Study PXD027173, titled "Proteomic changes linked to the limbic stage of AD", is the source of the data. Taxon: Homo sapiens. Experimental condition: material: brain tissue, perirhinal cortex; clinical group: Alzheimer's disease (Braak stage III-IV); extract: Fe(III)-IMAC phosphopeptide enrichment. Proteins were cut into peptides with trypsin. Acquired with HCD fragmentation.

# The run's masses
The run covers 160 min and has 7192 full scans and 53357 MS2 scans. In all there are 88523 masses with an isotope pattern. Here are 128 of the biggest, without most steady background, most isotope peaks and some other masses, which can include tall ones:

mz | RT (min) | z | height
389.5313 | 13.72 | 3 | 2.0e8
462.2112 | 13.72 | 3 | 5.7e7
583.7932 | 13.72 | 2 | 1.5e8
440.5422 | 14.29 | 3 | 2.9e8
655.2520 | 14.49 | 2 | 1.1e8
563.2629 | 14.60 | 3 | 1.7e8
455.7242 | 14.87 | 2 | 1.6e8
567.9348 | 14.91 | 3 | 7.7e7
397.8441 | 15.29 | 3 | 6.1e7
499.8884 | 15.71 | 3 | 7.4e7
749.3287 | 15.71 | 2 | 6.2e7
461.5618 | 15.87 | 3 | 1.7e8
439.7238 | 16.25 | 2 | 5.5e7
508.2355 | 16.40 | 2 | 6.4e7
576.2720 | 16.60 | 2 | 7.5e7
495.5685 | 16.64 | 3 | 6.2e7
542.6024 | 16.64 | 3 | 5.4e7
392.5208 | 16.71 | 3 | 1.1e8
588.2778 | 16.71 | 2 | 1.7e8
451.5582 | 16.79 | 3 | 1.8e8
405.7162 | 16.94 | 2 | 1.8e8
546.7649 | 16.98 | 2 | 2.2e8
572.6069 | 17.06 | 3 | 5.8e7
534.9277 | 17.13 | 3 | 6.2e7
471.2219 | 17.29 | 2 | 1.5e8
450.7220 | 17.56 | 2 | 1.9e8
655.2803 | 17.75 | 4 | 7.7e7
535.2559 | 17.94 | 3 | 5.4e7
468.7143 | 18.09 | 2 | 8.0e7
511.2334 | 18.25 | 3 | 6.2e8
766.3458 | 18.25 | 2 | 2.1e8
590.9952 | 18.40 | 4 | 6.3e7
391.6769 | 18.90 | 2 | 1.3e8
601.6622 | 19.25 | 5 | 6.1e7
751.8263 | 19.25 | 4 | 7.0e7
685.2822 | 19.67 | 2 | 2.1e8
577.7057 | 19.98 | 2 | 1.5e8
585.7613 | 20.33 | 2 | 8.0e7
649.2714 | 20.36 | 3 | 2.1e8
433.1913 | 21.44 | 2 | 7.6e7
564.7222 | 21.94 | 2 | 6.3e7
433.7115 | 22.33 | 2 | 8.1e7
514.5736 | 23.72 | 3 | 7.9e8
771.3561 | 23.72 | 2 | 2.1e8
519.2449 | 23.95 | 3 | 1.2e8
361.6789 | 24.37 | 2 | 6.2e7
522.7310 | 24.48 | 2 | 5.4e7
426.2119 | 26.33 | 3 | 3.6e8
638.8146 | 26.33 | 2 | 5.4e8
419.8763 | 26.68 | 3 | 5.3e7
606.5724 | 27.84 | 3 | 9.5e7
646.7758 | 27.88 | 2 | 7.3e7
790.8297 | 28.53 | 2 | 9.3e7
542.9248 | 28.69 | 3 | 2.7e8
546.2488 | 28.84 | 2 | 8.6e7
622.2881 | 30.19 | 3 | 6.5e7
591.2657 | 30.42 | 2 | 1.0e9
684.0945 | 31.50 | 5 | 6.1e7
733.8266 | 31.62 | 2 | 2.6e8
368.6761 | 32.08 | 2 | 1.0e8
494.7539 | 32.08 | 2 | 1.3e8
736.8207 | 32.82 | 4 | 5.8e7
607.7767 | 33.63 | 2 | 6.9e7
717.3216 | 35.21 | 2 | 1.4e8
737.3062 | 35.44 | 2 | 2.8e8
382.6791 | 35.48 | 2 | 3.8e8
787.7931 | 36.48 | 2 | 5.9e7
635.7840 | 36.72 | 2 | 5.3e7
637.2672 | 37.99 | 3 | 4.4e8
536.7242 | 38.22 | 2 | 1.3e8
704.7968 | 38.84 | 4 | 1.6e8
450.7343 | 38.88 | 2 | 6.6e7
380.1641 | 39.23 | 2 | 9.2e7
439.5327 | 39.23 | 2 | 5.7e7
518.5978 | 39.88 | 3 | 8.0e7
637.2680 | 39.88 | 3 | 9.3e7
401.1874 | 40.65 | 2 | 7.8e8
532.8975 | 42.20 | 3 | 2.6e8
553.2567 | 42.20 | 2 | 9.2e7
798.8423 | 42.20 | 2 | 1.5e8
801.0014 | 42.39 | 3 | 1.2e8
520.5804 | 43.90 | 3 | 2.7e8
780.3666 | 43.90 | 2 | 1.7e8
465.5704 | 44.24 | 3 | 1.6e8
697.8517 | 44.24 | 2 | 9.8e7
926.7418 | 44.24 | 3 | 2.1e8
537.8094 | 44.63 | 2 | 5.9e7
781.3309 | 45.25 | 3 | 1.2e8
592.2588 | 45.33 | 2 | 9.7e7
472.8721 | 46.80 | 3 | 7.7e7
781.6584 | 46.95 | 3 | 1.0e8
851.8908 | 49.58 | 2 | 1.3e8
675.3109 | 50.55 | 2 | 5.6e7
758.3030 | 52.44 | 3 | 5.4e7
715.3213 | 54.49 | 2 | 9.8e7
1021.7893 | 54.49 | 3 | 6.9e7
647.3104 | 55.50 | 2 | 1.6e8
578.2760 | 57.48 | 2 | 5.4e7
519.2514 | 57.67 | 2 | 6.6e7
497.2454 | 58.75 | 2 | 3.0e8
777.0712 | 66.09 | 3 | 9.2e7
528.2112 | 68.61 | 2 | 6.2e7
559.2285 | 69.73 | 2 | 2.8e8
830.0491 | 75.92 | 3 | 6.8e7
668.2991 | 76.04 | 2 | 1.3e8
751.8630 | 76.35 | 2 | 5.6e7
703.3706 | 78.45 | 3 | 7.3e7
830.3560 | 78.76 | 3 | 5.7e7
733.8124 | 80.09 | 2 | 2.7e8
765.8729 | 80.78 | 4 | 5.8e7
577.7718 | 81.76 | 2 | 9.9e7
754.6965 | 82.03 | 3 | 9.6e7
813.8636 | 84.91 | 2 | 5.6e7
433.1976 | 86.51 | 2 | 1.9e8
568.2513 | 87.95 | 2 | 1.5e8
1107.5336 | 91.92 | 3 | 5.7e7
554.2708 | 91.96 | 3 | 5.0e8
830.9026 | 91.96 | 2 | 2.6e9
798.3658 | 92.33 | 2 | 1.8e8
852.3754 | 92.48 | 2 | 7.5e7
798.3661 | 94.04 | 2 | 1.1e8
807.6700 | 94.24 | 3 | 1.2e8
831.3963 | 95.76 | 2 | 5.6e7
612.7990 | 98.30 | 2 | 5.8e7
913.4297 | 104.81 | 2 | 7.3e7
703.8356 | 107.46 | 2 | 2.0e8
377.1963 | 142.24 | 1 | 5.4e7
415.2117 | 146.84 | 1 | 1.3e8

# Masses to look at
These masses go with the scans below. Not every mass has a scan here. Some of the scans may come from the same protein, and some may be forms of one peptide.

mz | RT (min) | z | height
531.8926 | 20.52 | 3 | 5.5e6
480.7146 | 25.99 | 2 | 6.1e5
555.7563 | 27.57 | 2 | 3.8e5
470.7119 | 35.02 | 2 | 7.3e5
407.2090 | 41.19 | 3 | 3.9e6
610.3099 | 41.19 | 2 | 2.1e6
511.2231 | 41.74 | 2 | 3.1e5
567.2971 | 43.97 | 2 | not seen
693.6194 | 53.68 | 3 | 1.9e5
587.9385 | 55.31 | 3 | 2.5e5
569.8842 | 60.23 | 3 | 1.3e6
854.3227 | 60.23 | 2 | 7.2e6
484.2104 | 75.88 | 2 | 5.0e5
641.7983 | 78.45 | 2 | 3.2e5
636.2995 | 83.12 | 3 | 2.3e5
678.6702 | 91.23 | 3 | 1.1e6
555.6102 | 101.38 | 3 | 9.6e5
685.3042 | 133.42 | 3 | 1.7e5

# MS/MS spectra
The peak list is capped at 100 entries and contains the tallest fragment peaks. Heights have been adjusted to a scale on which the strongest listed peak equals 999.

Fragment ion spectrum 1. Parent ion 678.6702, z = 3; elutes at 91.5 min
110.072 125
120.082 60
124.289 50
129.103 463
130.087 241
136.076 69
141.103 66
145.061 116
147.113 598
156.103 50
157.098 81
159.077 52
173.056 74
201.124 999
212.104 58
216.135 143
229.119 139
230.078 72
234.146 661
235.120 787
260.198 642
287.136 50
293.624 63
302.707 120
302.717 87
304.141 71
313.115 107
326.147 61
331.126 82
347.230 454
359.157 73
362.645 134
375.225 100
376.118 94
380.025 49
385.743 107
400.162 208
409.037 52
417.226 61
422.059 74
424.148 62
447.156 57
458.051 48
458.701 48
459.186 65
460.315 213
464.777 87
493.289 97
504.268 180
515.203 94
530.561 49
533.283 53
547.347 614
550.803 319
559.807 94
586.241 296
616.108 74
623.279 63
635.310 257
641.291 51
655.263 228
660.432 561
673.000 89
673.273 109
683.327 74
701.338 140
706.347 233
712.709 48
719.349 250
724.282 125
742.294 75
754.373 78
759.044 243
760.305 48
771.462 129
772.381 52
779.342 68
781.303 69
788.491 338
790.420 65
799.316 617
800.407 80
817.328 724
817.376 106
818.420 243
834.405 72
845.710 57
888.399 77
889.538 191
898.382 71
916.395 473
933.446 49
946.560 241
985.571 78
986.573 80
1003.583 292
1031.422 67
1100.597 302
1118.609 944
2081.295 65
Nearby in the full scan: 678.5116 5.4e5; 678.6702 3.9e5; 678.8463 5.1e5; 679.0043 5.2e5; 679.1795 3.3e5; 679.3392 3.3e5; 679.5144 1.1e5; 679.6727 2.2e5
Peaks accounted for: -
Call: no peptide assigned

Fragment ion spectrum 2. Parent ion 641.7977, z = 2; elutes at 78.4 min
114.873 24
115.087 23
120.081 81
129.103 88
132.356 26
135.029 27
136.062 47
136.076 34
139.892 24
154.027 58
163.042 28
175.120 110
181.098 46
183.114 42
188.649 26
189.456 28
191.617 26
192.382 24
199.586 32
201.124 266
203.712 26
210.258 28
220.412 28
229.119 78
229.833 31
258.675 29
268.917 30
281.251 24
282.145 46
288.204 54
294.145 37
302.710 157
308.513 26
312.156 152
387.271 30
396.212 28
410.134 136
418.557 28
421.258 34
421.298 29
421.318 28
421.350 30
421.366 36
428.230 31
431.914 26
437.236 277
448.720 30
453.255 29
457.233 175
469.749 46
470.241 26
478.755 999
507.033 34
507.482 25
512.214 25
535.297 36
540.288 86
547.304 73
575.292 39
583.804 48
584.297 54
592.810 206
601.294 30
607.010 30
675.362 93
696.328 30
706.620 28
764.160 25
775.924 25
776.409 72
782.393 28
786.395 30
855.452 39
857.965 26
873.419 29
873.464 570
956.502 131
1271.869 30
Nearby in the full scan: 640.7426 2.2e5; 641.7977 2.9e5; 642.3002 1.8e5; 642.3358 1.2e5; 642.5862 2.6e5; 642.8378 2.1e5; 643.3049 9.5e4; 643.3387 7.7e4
Peaks accounted for: 175.120 y1 +R, 288.204 y2 +L, 387.271 y3 +V, 547.304 y4 +C[Carbamidomethyl], 675.362 y5 +Q, 776.409 y6 +T, 873.464 y7 +P, 437.236 y7^2, 229.119 b2 +DL, 410.134 b3 +T[Phospho], 855.452 y7-H2O, 428.230 y7-H2O^2, 956.502 y8-H3PO4, 478.755 y8-H3PO4^2, 535.297 y9-H3PO4^2, 312.156 b3-H3PO4, 201.124 a2, 592.810 precursor-H3PO4^2
Call: DLT[Phospho]PTQC[Carbamidomethyl]VLR
Probability correct: 99%
Could also be: none
From: Isoform 2 of Mitogen-activated protein kinase kinase kinase 12 (MAP3K12, Q12852-2)

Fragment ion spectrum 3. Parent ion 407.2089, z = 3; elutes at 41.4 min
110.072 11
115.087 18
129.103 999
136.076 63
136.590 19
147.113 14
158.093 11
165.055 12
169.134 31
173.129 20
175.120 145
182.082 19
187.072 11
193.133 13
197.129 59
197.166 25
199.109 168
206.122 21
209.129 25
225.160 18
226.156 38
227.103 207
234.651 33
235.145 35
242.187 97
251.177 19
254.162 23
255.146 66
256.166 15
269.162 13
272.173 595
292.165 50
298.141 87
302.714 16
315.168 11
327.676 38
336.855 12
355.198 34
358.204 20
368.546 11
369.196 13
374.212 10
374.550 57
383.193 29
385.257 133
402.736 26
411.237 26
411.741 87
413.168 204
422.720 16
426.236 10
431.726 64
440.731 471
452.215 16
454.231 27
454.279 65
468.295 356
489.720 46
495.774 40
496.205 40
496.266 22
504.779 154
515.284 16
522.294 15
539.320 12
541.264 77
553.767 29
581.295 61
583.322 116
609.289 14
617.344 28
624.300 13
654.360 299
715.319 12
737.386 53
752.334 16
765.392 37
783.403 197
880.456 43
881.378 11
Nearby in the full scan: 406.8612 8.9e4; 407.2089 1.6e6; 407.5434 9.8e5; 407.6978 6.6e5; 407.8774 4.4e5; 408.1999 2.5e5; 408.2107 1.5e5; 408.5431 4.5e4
Peaks accounted for: 175.120 y1 +R, 272.173 y2 +P, 136.590 y2^2, 385.257 y3 +L, 193.133 y3^2, 752.334 y6 +ADT[Phospho], 881.378 y7 +E, 489.720 y8^2 +P, 553.767 y9^2 +K, 242.187 b2 +LK, 539.320 b5 +PEA, 327.676 b6^2 +D, 158.093 y1-NH3, 254.162 y2-H2O, 255.146 y2-NH3, 468.295 y4-H3PO4, 234.651 y4-H3PO4^2, 583.322 y5-H3PO4, 292.165 y5-H3PO4^2, 654.360 y6-H3PO4, 783.403 y7-H3PO4, 880.456 y8-H3PO4, 440.731 y8-H3PO4^2, 504.779 y9-H3PO4^2, 225.160 b2-NH3, 522.294 b5-NH3, 737.386 b7-H3PO4, 369.196 b7-H3PO4^2, 374.550 precursor-H3PO4^3, 187.072 internal-AD, 199.109 internal-PE-CO, 226.156 internal-KP, 227.103 internal-PE, 298.141 internal-PEA, 355.198 internal-KPE, 413.168 internal-PEAD, 426.236 internal-KPEA
Call: LKPEADT[Phospho]LPR
Probability correct: 99%
Could also be: none
From: Hepatic and glial cell adhesion molecule (HEPACAM, Q14CZ8)

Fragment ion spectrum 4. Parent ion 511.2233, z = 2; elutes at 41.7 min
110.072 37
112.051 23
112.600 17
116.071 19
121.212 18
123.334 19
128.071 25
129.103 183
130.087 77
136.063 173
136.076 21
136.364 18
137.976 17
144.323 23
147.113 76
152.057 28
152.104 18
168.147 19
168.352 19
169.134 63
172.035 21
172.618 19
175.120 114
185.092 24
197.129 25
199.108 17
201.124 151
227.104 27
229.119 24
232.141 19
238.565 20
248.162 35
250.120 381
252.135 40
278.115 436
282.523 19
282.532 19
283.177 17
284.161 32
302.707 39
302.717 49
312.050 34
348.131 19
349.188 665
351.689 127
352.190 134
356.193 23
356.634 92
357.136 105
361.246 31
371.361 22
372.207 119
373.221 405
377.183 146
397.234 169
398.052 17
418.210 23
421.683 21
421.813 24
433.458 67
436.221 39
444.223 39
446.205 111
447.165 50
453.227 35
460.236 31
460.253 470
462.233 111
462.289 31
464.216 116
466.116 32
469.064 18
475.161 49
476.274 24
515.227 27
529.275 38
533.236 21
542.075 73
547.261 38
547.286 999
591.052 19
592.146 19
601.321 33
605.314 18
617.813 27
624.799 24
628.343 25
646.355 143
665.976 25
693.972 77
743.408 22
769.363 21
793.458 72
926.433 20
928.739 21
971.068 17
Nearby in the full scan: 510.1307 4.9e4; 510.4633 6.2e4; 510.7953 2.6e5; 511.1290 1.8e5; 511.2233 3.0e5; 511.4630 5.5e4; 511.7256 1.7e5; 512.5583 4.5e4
Peaks accounted for: 175.120 y1 +R, 373.221 y3 +PT, 460.253 y4 +S, 547.286 y5 +S, 646.355 y6 +V, 743.408 y7 +P, 372.207 y7^2, 475.161 b4, 356.193 y3-NH3, 529.275 y5-H2O, 628.343 y6-H2O, 278.115 b3-H3PO4, 377.183 b4-H3PO4, 464.216 b5-H3PO4, 447.165 a4, 462.233 precursor-H3PO4^2, 169.134 internal-PV-CO, 185.092 internal-SP, 197.129 internal-PV, 199.108 internal-PT, 284.161 internal-PVS
Call: [Gln->pyro-Glu]-QS[Phospho]PVSSPTR
Probability correct: 99%
Could also be: none
From: Choline-phosphate cytidylyltransferase B (PCYT1B, Q9Y5K3)

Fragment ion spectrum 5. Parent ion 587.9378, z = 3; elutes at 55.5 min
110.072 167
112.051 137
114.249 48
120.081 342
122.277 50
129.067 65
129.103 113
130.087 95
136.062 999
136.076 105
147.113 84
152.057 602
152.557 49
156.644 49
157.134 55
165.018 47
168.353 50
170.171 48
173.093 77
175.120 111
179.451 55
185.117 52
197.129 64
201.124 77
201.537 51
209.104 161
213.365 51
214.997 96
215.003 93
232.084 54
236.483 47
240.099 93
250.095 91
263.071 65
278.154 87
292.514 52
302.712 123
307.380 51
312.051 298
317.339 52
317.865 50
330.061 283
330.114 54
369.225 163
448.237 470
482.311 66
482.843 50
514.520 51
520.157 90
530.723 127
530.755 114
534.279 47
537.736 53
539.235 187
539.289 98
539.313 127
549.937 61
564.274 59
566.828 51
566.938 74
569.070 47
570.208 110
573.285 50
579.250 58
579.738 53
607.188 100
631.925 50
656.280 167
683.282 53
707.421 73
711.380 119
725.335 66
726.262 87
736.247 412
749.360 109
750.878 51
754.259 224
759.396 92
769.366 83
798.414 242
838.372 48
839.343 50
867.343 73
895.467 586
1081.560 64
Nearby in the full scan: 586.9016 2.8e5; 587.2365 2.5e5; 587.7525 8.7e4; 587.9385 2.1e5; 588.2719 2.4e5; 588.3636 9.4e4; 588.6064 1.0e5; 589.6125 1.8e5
Peaks accounted for: 147.113 y1 +K, 711.380 y6, 798.414 y7 +S, 895.467 y8 +P, 448.237 y8^2, 209.104 b2 +HA, 520.157 b5 +S[Phospho]SG, 607.188 b6 +S, 754.259 b7 +F, 867.343 b8 +L, 683.282 b13^2, 129.103 y1-H2O, 130.087 y1-NH3, 656.280 b7-H3PO4, 736.247 b7-H2O, 769.366 b8-H3PO4, 726.262 a7, 839.343 a8, 110.072 Imm-H, 120.081 Imm-F
Call: HAS[Phospho]SGSFLPSANEHLK
Probability correct: 70%
Could also be: HASS[Phospho]GSFLPSANEHLK (25%)
From: Glutaredoxin-3 (GLRX3, O76003)

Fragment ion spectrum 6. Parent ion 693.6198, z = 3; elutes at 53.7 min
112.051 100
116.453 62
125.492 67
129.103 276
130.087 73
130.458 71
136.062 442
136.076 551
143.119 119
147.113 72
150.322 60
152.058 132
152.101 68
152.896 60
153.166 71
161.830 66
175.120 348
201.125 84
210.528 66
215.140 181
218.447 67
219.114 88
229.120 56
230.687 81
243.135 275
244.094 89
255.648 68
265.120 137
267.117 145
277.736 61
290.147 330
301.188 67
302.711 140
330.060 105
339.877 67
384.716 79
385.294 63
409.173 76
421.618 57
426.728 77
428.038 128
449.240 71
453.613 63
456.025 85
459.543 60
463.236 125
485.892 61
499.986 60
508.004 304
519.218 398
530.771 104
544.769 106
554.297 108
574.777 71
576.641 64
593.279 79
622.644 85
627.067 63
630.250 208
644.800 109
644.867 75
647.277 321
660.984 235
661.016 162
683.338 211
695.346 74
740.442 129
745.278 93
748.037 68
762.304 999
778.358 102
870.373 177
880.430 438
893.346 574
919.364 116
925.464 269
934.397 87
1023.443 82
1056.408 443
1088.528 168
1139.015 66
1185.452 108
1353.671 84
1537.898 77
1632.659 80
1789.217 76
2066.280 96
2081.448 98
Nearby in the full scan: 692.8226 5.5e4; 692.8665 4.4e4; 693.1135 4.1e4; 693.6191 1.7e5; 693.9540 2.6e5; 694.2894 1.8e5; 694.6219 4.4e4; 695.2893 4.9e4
Peaks accounted for: 175.120 y1 +R, 290.147 y2 +D, 519.218 y4 +ND, 647.277 y5 +Q, 762.304 y6 +D, 893.346 y7 +M, 1056.408 y8 +Y, 1185.452 y9 +E, 243.135 b2 +LE, 1023.443 b8, 630.250 y5-NH3, 745.278 y6-NH3, 934.397 y15-H3PO4^2, 683.338 b6-H3PO4, 925.464 b8-H3PO4, 463.236 b8-H3PO4^2, 1088.528 b9-H3PO4, 544.769 b9-H3PO4^2, 215.140 a2, 244.094 internal-QN[Deamidated], 136.076 Imm-Y
Call: LEKQN[Deamidated]S[Phospho]LEYMDQNDDR
Probability correct: 70%
Could also be: LEKQ[Deamidated]NS[Phospho]LEYMDQNDDR (15%)
From: Hepatic and glial cell adhesion molecule (HEPACAM, Q14CZ8)

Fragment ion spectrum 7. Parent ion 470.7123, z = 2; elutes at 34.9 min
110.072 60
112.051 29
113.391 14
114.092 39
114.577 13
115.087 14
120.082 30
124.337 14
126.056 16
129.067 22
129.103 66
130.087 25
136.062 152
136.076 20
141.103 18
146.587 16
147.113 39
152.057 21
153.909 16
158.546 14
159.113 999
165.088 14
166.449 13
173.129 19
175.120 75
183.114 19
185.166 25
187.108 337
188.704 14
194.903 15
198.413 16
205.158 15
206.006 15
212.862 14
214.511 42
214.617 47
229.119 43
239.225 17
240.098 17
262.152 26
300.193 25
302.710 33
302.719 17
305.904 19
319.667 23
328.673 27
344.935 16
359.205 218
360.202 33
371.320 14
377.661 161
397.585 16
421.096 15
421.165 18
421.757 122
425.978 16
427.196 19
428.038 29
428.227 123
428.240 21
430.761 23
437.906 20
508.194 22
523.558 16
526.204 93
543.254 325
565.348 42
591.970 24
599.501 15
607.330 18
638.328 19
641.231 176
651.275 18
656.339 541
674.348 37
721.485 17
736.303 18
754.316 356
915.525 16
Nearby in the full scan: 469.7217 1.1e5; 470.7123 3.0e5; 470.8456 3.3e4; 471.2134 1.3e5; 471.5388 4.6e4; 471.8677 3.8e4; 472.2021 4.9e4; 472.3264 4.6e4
Peaks accounted for: 175.120 y1 +R, 262.152 y2 +S, 359.205 y3 +P, 526.204 y4 +S[Phospho], 641.231 y5 +D, 754.316 y6 +L, 377.661 y6^2, 427.196 y7^2 +V, 187.108 b2 +SV, 300.193 b3 +L, 428.227 y4-H3PO4, 508.194 y4-H2O, 214.617 y4-H3PO4^2, 543.254 y5-H3PO4, 656.339 y6-H3PO4, 736.303 y6-H2O, 328.673 y6-H3PO4^2, 159.113 a2, 229.119 internal-LD
Call: SVLDS[Phospho]PSR
Probability correct: 99%
Could also be: none
From: Isoform 2 of Dystrobrevin beta (DTNB, O60941-2) (or a close relative)

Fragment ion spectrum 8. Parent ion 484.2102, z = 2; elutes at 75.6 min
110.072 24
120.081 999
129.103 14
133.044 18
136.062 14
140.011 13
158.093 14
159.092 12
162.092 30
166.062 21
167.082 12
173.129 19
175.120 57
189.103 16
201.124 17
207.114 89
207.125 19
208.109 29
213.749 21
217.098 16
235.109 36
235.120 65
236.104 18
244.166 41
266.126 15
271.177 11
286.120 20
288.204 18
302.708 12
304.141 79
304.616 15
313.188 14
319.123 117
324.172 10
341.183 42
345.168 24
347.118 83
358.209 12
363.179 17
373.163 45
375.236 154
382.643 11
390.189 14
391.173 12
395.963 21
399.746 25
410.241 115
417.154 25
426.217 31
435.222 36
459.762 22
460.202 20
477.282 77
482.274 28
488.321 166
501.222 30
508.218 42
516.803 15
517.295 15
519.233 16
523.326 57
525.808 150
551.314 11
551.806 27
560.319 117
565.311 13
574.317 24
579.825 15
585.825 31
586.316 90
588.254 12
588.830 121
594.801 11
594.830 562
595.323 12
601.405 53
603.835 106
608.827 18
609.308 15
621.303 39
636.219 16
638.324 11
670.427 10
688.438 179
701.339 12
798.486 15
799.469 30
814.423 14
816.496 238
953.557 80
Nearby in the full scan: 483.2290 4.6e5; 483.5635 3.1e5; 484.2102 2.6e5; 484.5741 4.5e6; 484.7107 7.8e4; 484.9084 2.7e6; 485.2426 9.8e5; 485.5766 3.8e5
Peaks accounted for: 244.166 y2 +PK, 508.218 y4 +PS[Phospho], 621.303 y5 +I, 347.118 b2 +C[Carbamidomethyl]W, 460.202 b3 +I, 129.103 y1-H2O, 313.188 y3-H3PO4, 410.241 y4-H3PO4, 523.326 y5-H3PO4, 133.044 a1, 319.123 a2, 435.222 precursor-H3PO4^2, 159.092 Imm-W
Call: C[Carbamidomethyl]WIPS[Phospho]PK
Probability correct: 90%
Could also be: none
From: Dendrin (DDN, O94850)

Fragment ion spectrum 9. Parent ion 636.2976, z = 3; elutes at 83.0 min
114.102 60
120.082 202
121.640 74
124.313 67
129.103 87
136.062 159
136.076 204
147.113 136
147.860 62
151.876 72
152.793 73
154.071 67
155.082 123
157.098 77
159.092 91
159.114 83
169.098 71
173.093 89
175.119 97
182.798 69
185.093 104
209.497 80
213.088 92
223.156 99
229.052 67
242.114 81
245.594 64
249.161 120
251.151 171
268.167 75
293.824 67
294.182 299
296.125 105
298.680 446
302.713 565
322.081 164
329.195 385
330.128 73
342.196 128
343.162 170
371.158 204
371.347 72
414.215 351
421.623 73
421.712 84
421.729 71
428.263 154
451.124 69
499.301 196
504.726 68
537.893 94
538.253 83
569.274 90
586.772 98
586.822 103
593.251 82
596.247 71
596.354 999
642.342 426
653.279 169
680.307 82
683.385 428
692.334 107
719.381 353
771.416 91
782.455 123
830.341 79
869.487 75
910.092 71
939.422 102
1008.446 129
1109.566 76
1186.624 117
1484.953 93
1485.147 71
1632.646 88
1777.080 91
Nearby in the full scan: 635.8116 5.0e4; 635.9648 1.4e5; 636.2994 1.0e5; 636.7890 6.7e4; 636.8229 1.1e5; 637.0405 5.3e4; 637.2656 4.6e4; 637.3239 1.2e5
Peaks accounted for: 175.119 y1 +R, 329.195 y3 +PG, 428.263 y4 +V, 499.301 y5 +A, 596.354 y6 +P, 298.680 y6^2, 683.385 y7 +S, 342.196 y7^2, 782.455 y8 +V, 869.487 y9 +S, 1186.624 y12 +PGY, 642.342 y13^2 +P, 719.381 y15^2 +PG, 242.114 b3-H3PO4, 322.081 b3-H2O, 371.158 b4-H3PO4, 451.124 b4-H2O, 939.422 b10-H3PO4, 155.082 internal-PG, 157.098 internal-SP-CO, 169.098 internal-PA, 173.093 internal-AT, 185.093 internal-SP, 268.167 internal-PAV, 569.274 internal-PGPPGY, 136.076 Imm-Y
Call: S[Phospho]ATEPGPPGYSVSPAVPGR as its M+1 isotope
Probability correct: 90%
Could also be: SAT[Phospho]EPGPPGYSVSPAVPGR as its M+1 isotope (10%)
From: Hepatic and glial cell adhesion molecule (HEPACAM, Q14CZ8)

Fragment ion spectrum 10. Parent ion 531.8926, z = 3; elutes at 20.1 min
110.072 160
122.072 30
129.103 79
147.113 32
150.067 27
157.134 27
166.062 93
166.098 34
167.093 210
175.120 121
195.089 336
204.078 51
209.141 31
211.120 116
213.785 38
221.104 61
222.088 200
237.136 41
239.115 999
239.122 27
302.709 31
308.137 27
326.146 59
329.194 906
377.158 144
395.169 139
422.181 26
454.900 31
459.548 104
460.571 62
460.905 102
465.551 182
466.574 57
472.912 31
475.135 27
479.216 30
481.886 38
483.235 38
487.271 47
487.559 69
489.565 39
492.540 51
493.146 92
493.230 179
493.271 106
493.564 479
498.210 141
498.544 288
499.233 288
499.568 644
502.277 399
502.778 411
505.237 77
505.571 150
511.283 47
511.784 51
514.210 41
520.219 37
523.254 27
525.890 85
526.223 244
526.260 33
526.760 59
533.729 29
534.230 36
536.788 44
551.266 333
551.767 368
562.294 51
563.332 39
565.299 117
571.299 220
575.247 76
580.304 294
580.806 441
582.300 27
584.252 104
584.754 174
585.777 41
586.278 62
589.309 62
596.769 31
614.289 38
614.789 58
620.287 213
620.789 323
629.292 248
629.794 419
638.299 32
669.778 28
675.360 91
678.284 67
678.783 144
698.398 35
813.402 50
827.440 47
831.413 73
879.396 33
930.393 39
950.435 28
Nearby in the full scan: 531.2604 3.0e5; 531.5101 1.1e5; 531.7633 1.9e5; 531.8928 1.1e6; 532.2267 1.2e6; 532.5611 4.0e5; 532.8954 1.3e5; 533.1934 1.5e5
Peaks accounted for: 175.120 y1 +R, 329.194 y3 +PG, 551.266 y10^2, 678.284 y12^2 +SS[Phospho], 498.210 y13^3 +H, 239.115 b2 +TH, 326.146 b3 +S, 493.146 b4 +S[Phospho], 422.181 b7^2 +PPR, 582.300 y6-H3PO4, 502.277 y10-H3PO4^2, 585.777 y11-H3PO4^2, 629.292 y12-H3PO4^2, 221.104 b2-H2O, 308.137 b3-H2O, 395.169 b4-H3PO4, 475.135 b4-H2O, 584.252 b11-H3PO4^2, 211.120 a2, 499.233 precursor-H3PO4^3, 525.890 precursor-H2O^3, 110.072 Imm-H, 502.778 y10-H3PO4^2 13C, 551.767 y10^2 13C
Call: THSS[Phospho]PPRAPSS[Phospho]PGR
Probability correct: 70%
Could also be: THSS[Phospho]PPRAPS[Phospho]SPGR (30%)
From: Hepatic and glial cell adhesion molecule (HEPACAM, Q14CZ8)

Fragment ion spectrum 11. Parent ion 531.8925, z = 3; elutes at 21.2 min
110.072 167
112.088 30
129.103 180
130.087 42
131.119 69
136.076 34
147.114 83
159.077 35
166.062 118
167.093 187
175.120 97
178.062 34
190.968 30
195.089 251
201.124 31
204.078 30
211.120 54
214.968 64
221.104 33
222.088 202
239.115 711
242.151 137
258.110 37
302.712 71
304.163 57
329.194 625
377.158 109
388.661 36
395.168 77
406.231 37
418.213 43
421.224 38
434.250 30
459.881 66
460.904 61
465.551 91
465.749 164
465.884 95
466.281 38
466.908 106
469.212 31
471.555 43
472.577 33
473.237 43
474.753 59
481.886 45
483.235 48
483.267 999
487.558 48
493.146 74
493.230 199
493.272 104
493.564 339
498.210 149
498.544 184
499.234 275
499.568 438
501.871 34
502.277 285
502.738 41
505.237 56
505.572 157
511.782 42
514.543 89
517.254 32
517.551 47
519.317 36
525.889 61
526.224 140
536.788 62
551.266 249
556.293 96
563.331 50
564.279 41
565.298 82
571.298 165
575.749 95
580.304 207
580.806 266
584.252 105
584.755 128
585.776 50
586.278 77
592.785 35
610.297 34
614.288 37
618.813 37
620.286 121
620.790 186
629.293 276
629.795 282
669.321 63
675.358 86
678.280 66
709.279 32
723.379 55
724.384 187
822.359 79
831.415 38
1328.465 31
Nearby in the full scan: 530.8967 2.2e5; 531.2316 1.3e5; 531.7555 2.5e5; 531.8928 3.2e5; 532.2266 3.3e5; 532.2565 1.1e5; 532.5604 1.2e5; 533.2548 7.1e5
Peaks accounted for: 175.120 y1 +R, 329.194 y3 +PG, 502.738 y9^2, 551.266 y10^2 +P, 678.280 y12^2 +SS[Phospho], 498.210 y13^3 +H, 239.115 b2 +TH, 493.146 b4 +SS[Phospho], 502.277 y10-H3PO4^2, 585.776 y11-H3PO4^2, 629.293 y12-H3PO4^2, 221.104 b2-H2O, 395.168 b4-H3PO4, 584.252 b11-H3PO4^2, 211.120 a2, 499.234 precursor-H3PO4^3, 525.889 precursor-H2O^3, 110.072 Imm-H, 112.088 Imm-R-NH3, 498.544 y13^3 13C, 499.568 precursor-H3PO4^3 13C, 584.755 b11-H3PO4^2 13C, 629.795 y12-H3PO4^2 13C
Call: THSS[Phospho]PPRAPSS[Phospho]PGR
Probability correct: 70%
Could also be: THSS[Phospho]PPRAPS[Phospho]SPGR (20%); none of these (10%)
From: Hepatic and glial cell adhesion molecule (HEPACAM, Q14CZ8)

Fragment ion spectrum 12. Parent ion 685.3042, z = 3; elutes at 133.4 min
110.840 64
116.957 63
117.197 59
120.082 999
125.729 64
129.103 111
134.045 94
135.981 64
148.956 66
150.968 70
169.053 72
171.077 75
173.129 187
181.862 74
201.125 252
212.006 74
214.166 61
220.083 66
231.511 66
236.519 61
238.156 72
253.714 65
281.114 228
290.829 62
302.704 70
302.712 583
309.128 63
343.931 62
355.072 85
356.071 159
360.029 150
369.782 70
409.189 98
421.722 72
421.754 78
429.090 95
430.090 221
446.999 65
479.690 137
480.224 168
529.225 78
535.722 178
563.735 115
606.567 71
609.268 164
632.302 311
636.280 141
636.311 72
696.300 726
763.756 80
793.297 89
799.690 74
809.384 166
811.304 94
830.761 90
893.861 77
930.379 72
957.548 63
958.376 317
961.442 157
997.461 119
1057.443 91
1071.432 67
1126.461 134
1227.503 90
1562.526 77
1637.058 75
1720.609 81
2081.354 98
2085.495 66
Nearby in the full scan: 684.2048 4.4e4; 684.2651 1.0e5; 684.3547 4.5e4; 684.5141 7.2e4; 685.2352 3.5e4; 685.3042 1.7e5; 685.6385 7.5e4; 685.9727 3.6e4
Peaks accounted for: 409.189 y3 +SM[Oxidation]R, 480.224 y4 +A, 609.268 y5 +E, 696.300 y6 +S, 809.384 y7 +L, 997.461 y9 +ST, 811.304 b8, 958.376 b9 +F, 1057.443 b10 +V, 632.302 y6-CH4SO, 793.297 b8-H2O, 1126.461 b11-H2O, 1227.503 b12-H2O, 930.379 a9, 120.082 Imm-F
Call: T[Phospho]PSPSFGGFVSTLSEASM[Oxidation]R
Probability correct: 50%
Could also be: TPS[Phospho]PSFGGFVSTLSEASM[Oxidation]R (30%); TPSPS[Phospho]FGGFVSTLSEASM[Oxidation]R (10%)
From: Isoform 2 of Mitogen-activated protein kinase kinase kinase 12 (MAP3K12, Q12852-2) (or a close relative)

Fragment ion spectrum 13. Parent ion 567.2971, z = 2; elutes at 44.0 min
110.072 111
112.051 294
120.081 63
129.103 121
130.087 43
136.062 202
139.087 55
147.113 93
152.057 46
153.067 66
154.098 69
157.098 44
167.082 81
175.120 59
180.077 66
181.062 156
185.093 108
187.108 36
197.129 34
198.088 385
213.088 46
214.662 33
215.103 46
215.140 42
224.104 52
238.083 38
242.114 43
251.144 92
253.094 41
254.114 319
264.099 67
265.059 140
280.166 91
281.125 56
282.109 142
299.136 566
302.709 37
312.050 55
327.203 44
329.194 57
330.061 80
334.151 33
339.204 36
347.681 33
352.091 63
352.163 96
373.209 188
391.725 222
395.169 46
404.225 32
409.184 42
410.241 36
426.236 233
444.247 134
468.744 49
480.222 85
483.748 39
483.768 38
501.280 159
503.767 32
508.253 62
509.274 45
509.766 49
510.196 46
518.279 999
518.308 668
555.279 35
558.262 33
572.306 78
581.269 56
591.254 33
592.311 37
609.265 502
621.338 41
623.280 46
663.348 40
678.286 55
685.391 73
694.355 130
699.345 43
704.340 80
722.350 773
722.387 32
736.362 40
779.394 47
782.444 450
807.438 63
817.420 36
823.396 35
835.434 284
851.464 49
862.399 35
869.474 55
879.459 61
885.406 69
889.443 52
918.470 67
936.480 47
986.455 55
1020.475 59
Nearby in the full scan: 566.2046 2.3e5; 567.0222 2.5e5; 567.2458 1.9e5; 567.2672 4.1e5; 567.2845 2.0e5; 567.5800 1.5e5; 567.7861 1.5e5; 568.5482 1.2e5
Peaks accounted for: 175.120 y1 +R, 779.394 y6, 185.093 b2 +SP, 242.114 b3 +G, 167.082 b2-H2O, 224.104 b3-H2O, 157.098 a2, 518.308 precursor-H3PO4^2
Call: SPGLPIRS[Phospho]AR
Probability correct: 80%
Could also be: S[Phospho]PGLPIRSAR (5%); none of these (15%)
From: Hepatic and glial cell adhesion molecule (HEPACAM, Q14CZ8)

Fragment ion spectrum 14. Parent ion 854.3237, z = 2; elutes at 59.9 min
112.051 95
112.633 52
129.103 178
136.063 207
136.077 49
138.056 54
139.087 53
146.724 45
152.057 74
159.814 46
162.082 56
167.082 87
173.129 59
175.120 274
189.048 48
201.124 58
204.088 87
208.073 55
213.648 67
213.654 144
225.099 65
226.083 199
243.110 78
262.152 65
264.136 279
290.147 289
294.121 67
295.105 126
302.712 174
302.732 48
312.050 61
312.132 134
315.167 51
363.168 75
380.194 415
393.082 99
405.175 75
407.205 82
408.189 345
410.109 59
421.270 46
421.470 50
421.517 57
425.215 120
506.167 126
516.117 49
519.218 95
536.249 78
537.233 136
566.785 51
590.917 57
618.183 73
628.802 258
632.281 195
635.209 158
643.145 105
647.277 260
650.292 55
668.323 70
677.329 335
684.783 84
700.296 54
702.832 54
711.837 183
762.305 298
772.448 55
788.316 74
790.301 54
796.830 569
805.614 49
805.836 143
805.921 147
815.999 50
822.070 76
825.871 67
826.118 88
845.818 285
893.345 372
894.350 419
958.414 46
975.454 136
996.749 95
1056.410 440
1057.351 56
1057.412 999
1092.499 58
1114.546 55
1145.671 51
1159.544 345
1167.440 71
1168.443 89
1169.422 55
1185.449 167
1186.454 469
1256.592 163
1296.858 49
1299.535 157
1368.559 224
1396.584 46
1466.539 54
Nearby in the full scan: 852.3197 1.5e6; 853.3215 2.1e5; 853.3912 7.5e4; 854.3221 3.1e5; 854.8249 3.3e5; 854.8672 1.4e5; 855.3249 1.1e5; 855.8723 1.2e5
Peaks accounted for: 175.120 y1 +R, 290.147 y2 +D, 405.175 y3 +D, 519.218 y4 +N, 647.277 y5 +Q, 762.305 y6 +D, 893.345 y7 +M, 1056.410 y8 +Y, 1185.449 y9 +E, 790.301 y12^2 +NS[Phospho]L, 243.110 b2 +QN, 410.109 b3 +S[Phospho], 1167.440 y9-H2O, 225.099 b2-H2O, 226.083 b2-NH3, 312.132 b3-H3PO4, 393.082 b3-NH3, 425.215 b4-H3PO4, 506.167 b4-NH3, 635.209 b5-NH3, 845.818 precursor-NH3^2, 136.077 Imm-Y, 894.350 y7 13C, 1168.443 y9-H2O 13C
Call: QNS[Phospho]LEYMDQNDDR
Probability correct: 99%
Could also be: none
From: Hepatic and glial cell adhesion molecule (HEPACAM, Q14CZ8)

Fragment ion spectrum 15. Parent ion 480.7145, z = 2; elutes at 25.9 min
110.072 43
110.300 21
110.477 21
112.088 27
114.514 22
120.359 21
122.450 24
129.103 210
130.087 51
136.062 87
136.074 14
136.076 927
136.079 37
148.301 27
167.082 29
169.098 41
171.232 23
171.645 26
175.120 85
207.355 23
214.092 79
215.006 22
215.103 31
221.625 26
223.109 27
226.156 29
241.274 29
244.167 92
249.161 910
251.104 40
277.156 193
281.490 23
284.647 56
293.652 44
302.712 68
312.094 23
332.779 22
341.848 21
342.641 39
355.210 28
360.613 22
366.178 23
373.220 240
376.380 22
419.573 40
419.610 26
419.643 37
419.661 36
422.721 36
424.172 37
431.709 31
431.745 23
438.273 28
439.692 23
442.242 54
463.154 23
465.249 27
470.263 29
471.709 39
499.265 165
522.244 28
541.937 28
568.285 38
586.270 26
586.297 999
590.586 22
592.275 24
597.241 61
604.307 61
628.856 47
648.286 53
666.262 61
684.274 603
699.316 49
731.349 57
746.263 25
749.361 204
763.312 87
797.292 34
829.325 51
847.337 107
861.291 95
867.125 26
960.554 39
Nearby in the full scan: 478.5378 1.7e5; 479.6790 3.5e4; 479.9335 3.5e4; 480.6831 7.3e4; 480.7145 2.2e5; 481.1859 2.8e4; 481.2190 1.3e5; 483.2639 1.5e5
Peaks accounted for: 175.120 y1 +R, 373.220 y3 +PT, 597.241 y5 +GS[Phospho], 684.274 y6 +S, 342.641 y6^2, 847.337 y7 +Y, 424.172 y7^2, 277.156 b2 +LY, 355.210 y3-H2O, 442.242 y4-H3PO4, 221.625 y4-H3PO4^2, 499.265 y5-H3PO4, 586.297 y6-H3PO4, 666.262 y6-H2O, 293.652 y6-H3PO4^2, 749.361 y7-H3PO4, 829.325 y7-H2O, 249.161 a2, 471.709 precursor-H2O^2, 223.109 internal-YS-CO, 251.104 internal-YS, 112.088 Imm-R-NH3, 136.076 Imm-Y
Call: LYSGS[Phospho]PTR
Probability correct: 99%
Could also be: none
From: GATOR2 complex protein WDR59 (WDR59, Q6PJI9)

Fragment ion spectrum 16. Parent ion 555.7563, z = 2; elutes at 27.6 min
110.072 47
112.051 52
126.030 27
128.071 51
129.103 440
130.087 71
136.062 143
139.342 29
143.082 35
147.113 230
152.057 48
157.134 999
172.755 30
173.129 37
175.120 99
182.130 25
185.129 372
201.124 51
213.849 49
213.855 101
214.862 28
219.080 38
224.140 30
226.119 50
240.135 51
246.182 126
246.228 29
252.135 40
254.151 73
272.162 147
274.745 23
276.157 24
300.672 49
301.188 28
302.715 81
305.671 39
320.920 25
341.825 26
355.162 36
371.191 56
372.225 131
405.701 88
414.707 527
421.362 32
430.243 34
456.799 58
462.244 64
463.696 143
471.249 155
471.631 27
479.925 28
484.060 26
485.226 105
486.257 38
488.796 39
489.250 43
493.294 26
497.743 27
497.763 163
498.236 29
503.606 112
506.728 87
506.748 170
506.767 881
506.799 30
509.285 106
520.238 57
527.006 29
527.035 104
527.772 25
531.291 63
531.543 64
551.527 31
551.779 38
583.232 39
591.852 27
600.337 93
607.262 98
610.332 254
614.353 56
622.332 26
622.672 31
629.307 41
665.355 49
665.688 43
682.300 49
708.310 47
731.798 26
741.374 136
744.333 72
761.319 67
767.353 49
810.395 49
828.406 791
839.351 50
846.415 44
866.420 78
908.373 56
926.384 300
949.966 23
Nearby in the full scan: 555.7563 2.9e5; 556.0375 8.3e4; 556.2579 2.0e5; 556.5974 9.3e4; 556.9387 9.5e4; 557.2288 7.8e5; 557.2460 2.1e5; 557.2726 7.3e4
Peaks accounted for: 147.113 y1 +K, 246.182 y2 +V, 607.262 y5 +HGS[Phospho], 708.310 y6 +T, 839.351 y7 +M, 926.384 y8 +S, 463.696 y8^2, 520.238 y9^2 +L, 185.129 b2 +AL, 272.162 b3 +S, 129.103 y1-H2O, 130.087 y1-NH3, 372.225 y4-H3PO4, 509.285 y5-H3PO4, 610.332 y6-H3PO4, 305.671 y6-H3PO4^2, 741.374 y7-H3PO4, 371.191 y7-H3PO4^2, 828.406 y8-H3PO4, 908.373 y8-H2O, 414.707 y8-H3PO4^2, 471.249 y9-H3PO4^2, 254.151 b3-H2O, 767.353 b8-H3PO4, 866.420 b9-H3PO4, 157.134 a2, 506.767 precursor-H3PO4^2, 173.129 internal-LS-CO, 201.124 internal-LS, 219.080 internal-SM, 110.072 Imm-H
Call: ALSMTHGS[Phospho]VK
Probability correct: 99%
Could also be: none
From: Sodium-dependent phosphate transporter 2 (SLC20A2, Q08357)

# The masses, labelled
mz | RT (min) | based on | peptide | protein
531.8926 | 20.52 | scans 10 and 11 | THSS[Phospho]PPRAPSS[Phospho]PGR (site uncertain) | HEPACAM
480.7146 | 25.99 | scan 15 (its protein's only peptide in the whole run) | LYSGS[Phospho]PTR | WDR59 (rests on one peptide)
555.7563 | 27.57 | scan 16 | ALSMTHGS[Phospho]VK | SLC20A2
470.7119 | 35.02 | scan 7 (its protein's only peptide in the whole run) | SVLDS[Phospho]PSR | DTNB (or a close relative) (rests on one peptide)
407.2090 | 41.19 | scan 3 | LKPEADT[Phospho]LPR | HEPACAM
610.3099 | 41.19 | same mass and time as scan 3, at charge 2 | LKPEADT[Phospho]LPR | HEPACAM
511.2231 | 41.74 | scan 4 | [Gln->pyro-Glu]-QS[Phospho]PVSSPTR | PCYT1B
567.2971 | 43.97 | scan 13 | SPGLPIRS[Phospho]AR (site uncertain) | HEPACAM
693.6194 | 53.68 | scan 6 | LEKQN[Deamidated]S[Phospho]LEYMDQNDDR (uncertain) | HEPACAM
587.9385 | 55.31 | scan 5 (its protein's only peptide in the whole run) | HAS[Phospho]SGSFLPSANEHLK (site uncertain) | GLRX3 (rests on one peptide)
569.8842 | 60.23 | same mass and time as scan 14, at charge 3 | QNS[Phospho]LEYMDQNDDR | HEPACAM
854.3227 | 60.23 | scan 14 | QNS[Phospho]LEYMDQNDDR | HEPACAM
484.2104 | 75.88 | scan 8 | C[Carbamidomethyl]WIPS[Phospho]PK | DDN
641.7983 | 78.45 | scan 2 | DLT[Phospho]PTQC[Carbamidomethyl]VLR | MAP3K12
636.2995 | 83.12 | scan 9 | S[Phospho]ATEPGPPGYSVSPAVPGR as its M+1 isotope (site uncertain) | HEPACAM
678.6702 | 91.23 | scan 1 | unassigned | -
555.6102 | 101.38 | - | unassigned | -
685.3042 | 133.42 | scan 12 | T[Phospho]PSPSFGGFVSTLSEASM[Oxidation]R (site uncertain) | MAP3K12 (or a close relative)

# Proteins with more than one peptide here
- Scans 2 and 12: 2 peptides of Isoform 2 of Mitogen-activated protein kinase kinase kinase 12 (MAP3K12, Q12852-2). These scans cover residues 9-27 and 41-50 of its 892 residues. 1 of the peptides could also come from a close relative.
- Scans 3, 6, 9, 10, 11, 13 and 14: 6 peptides of Hepatic and glial cell adhesion molecule (HEPACAM, Q14CZ8). These scans cover residues 273-298, 331-359 and 374-387 of its 416 residues.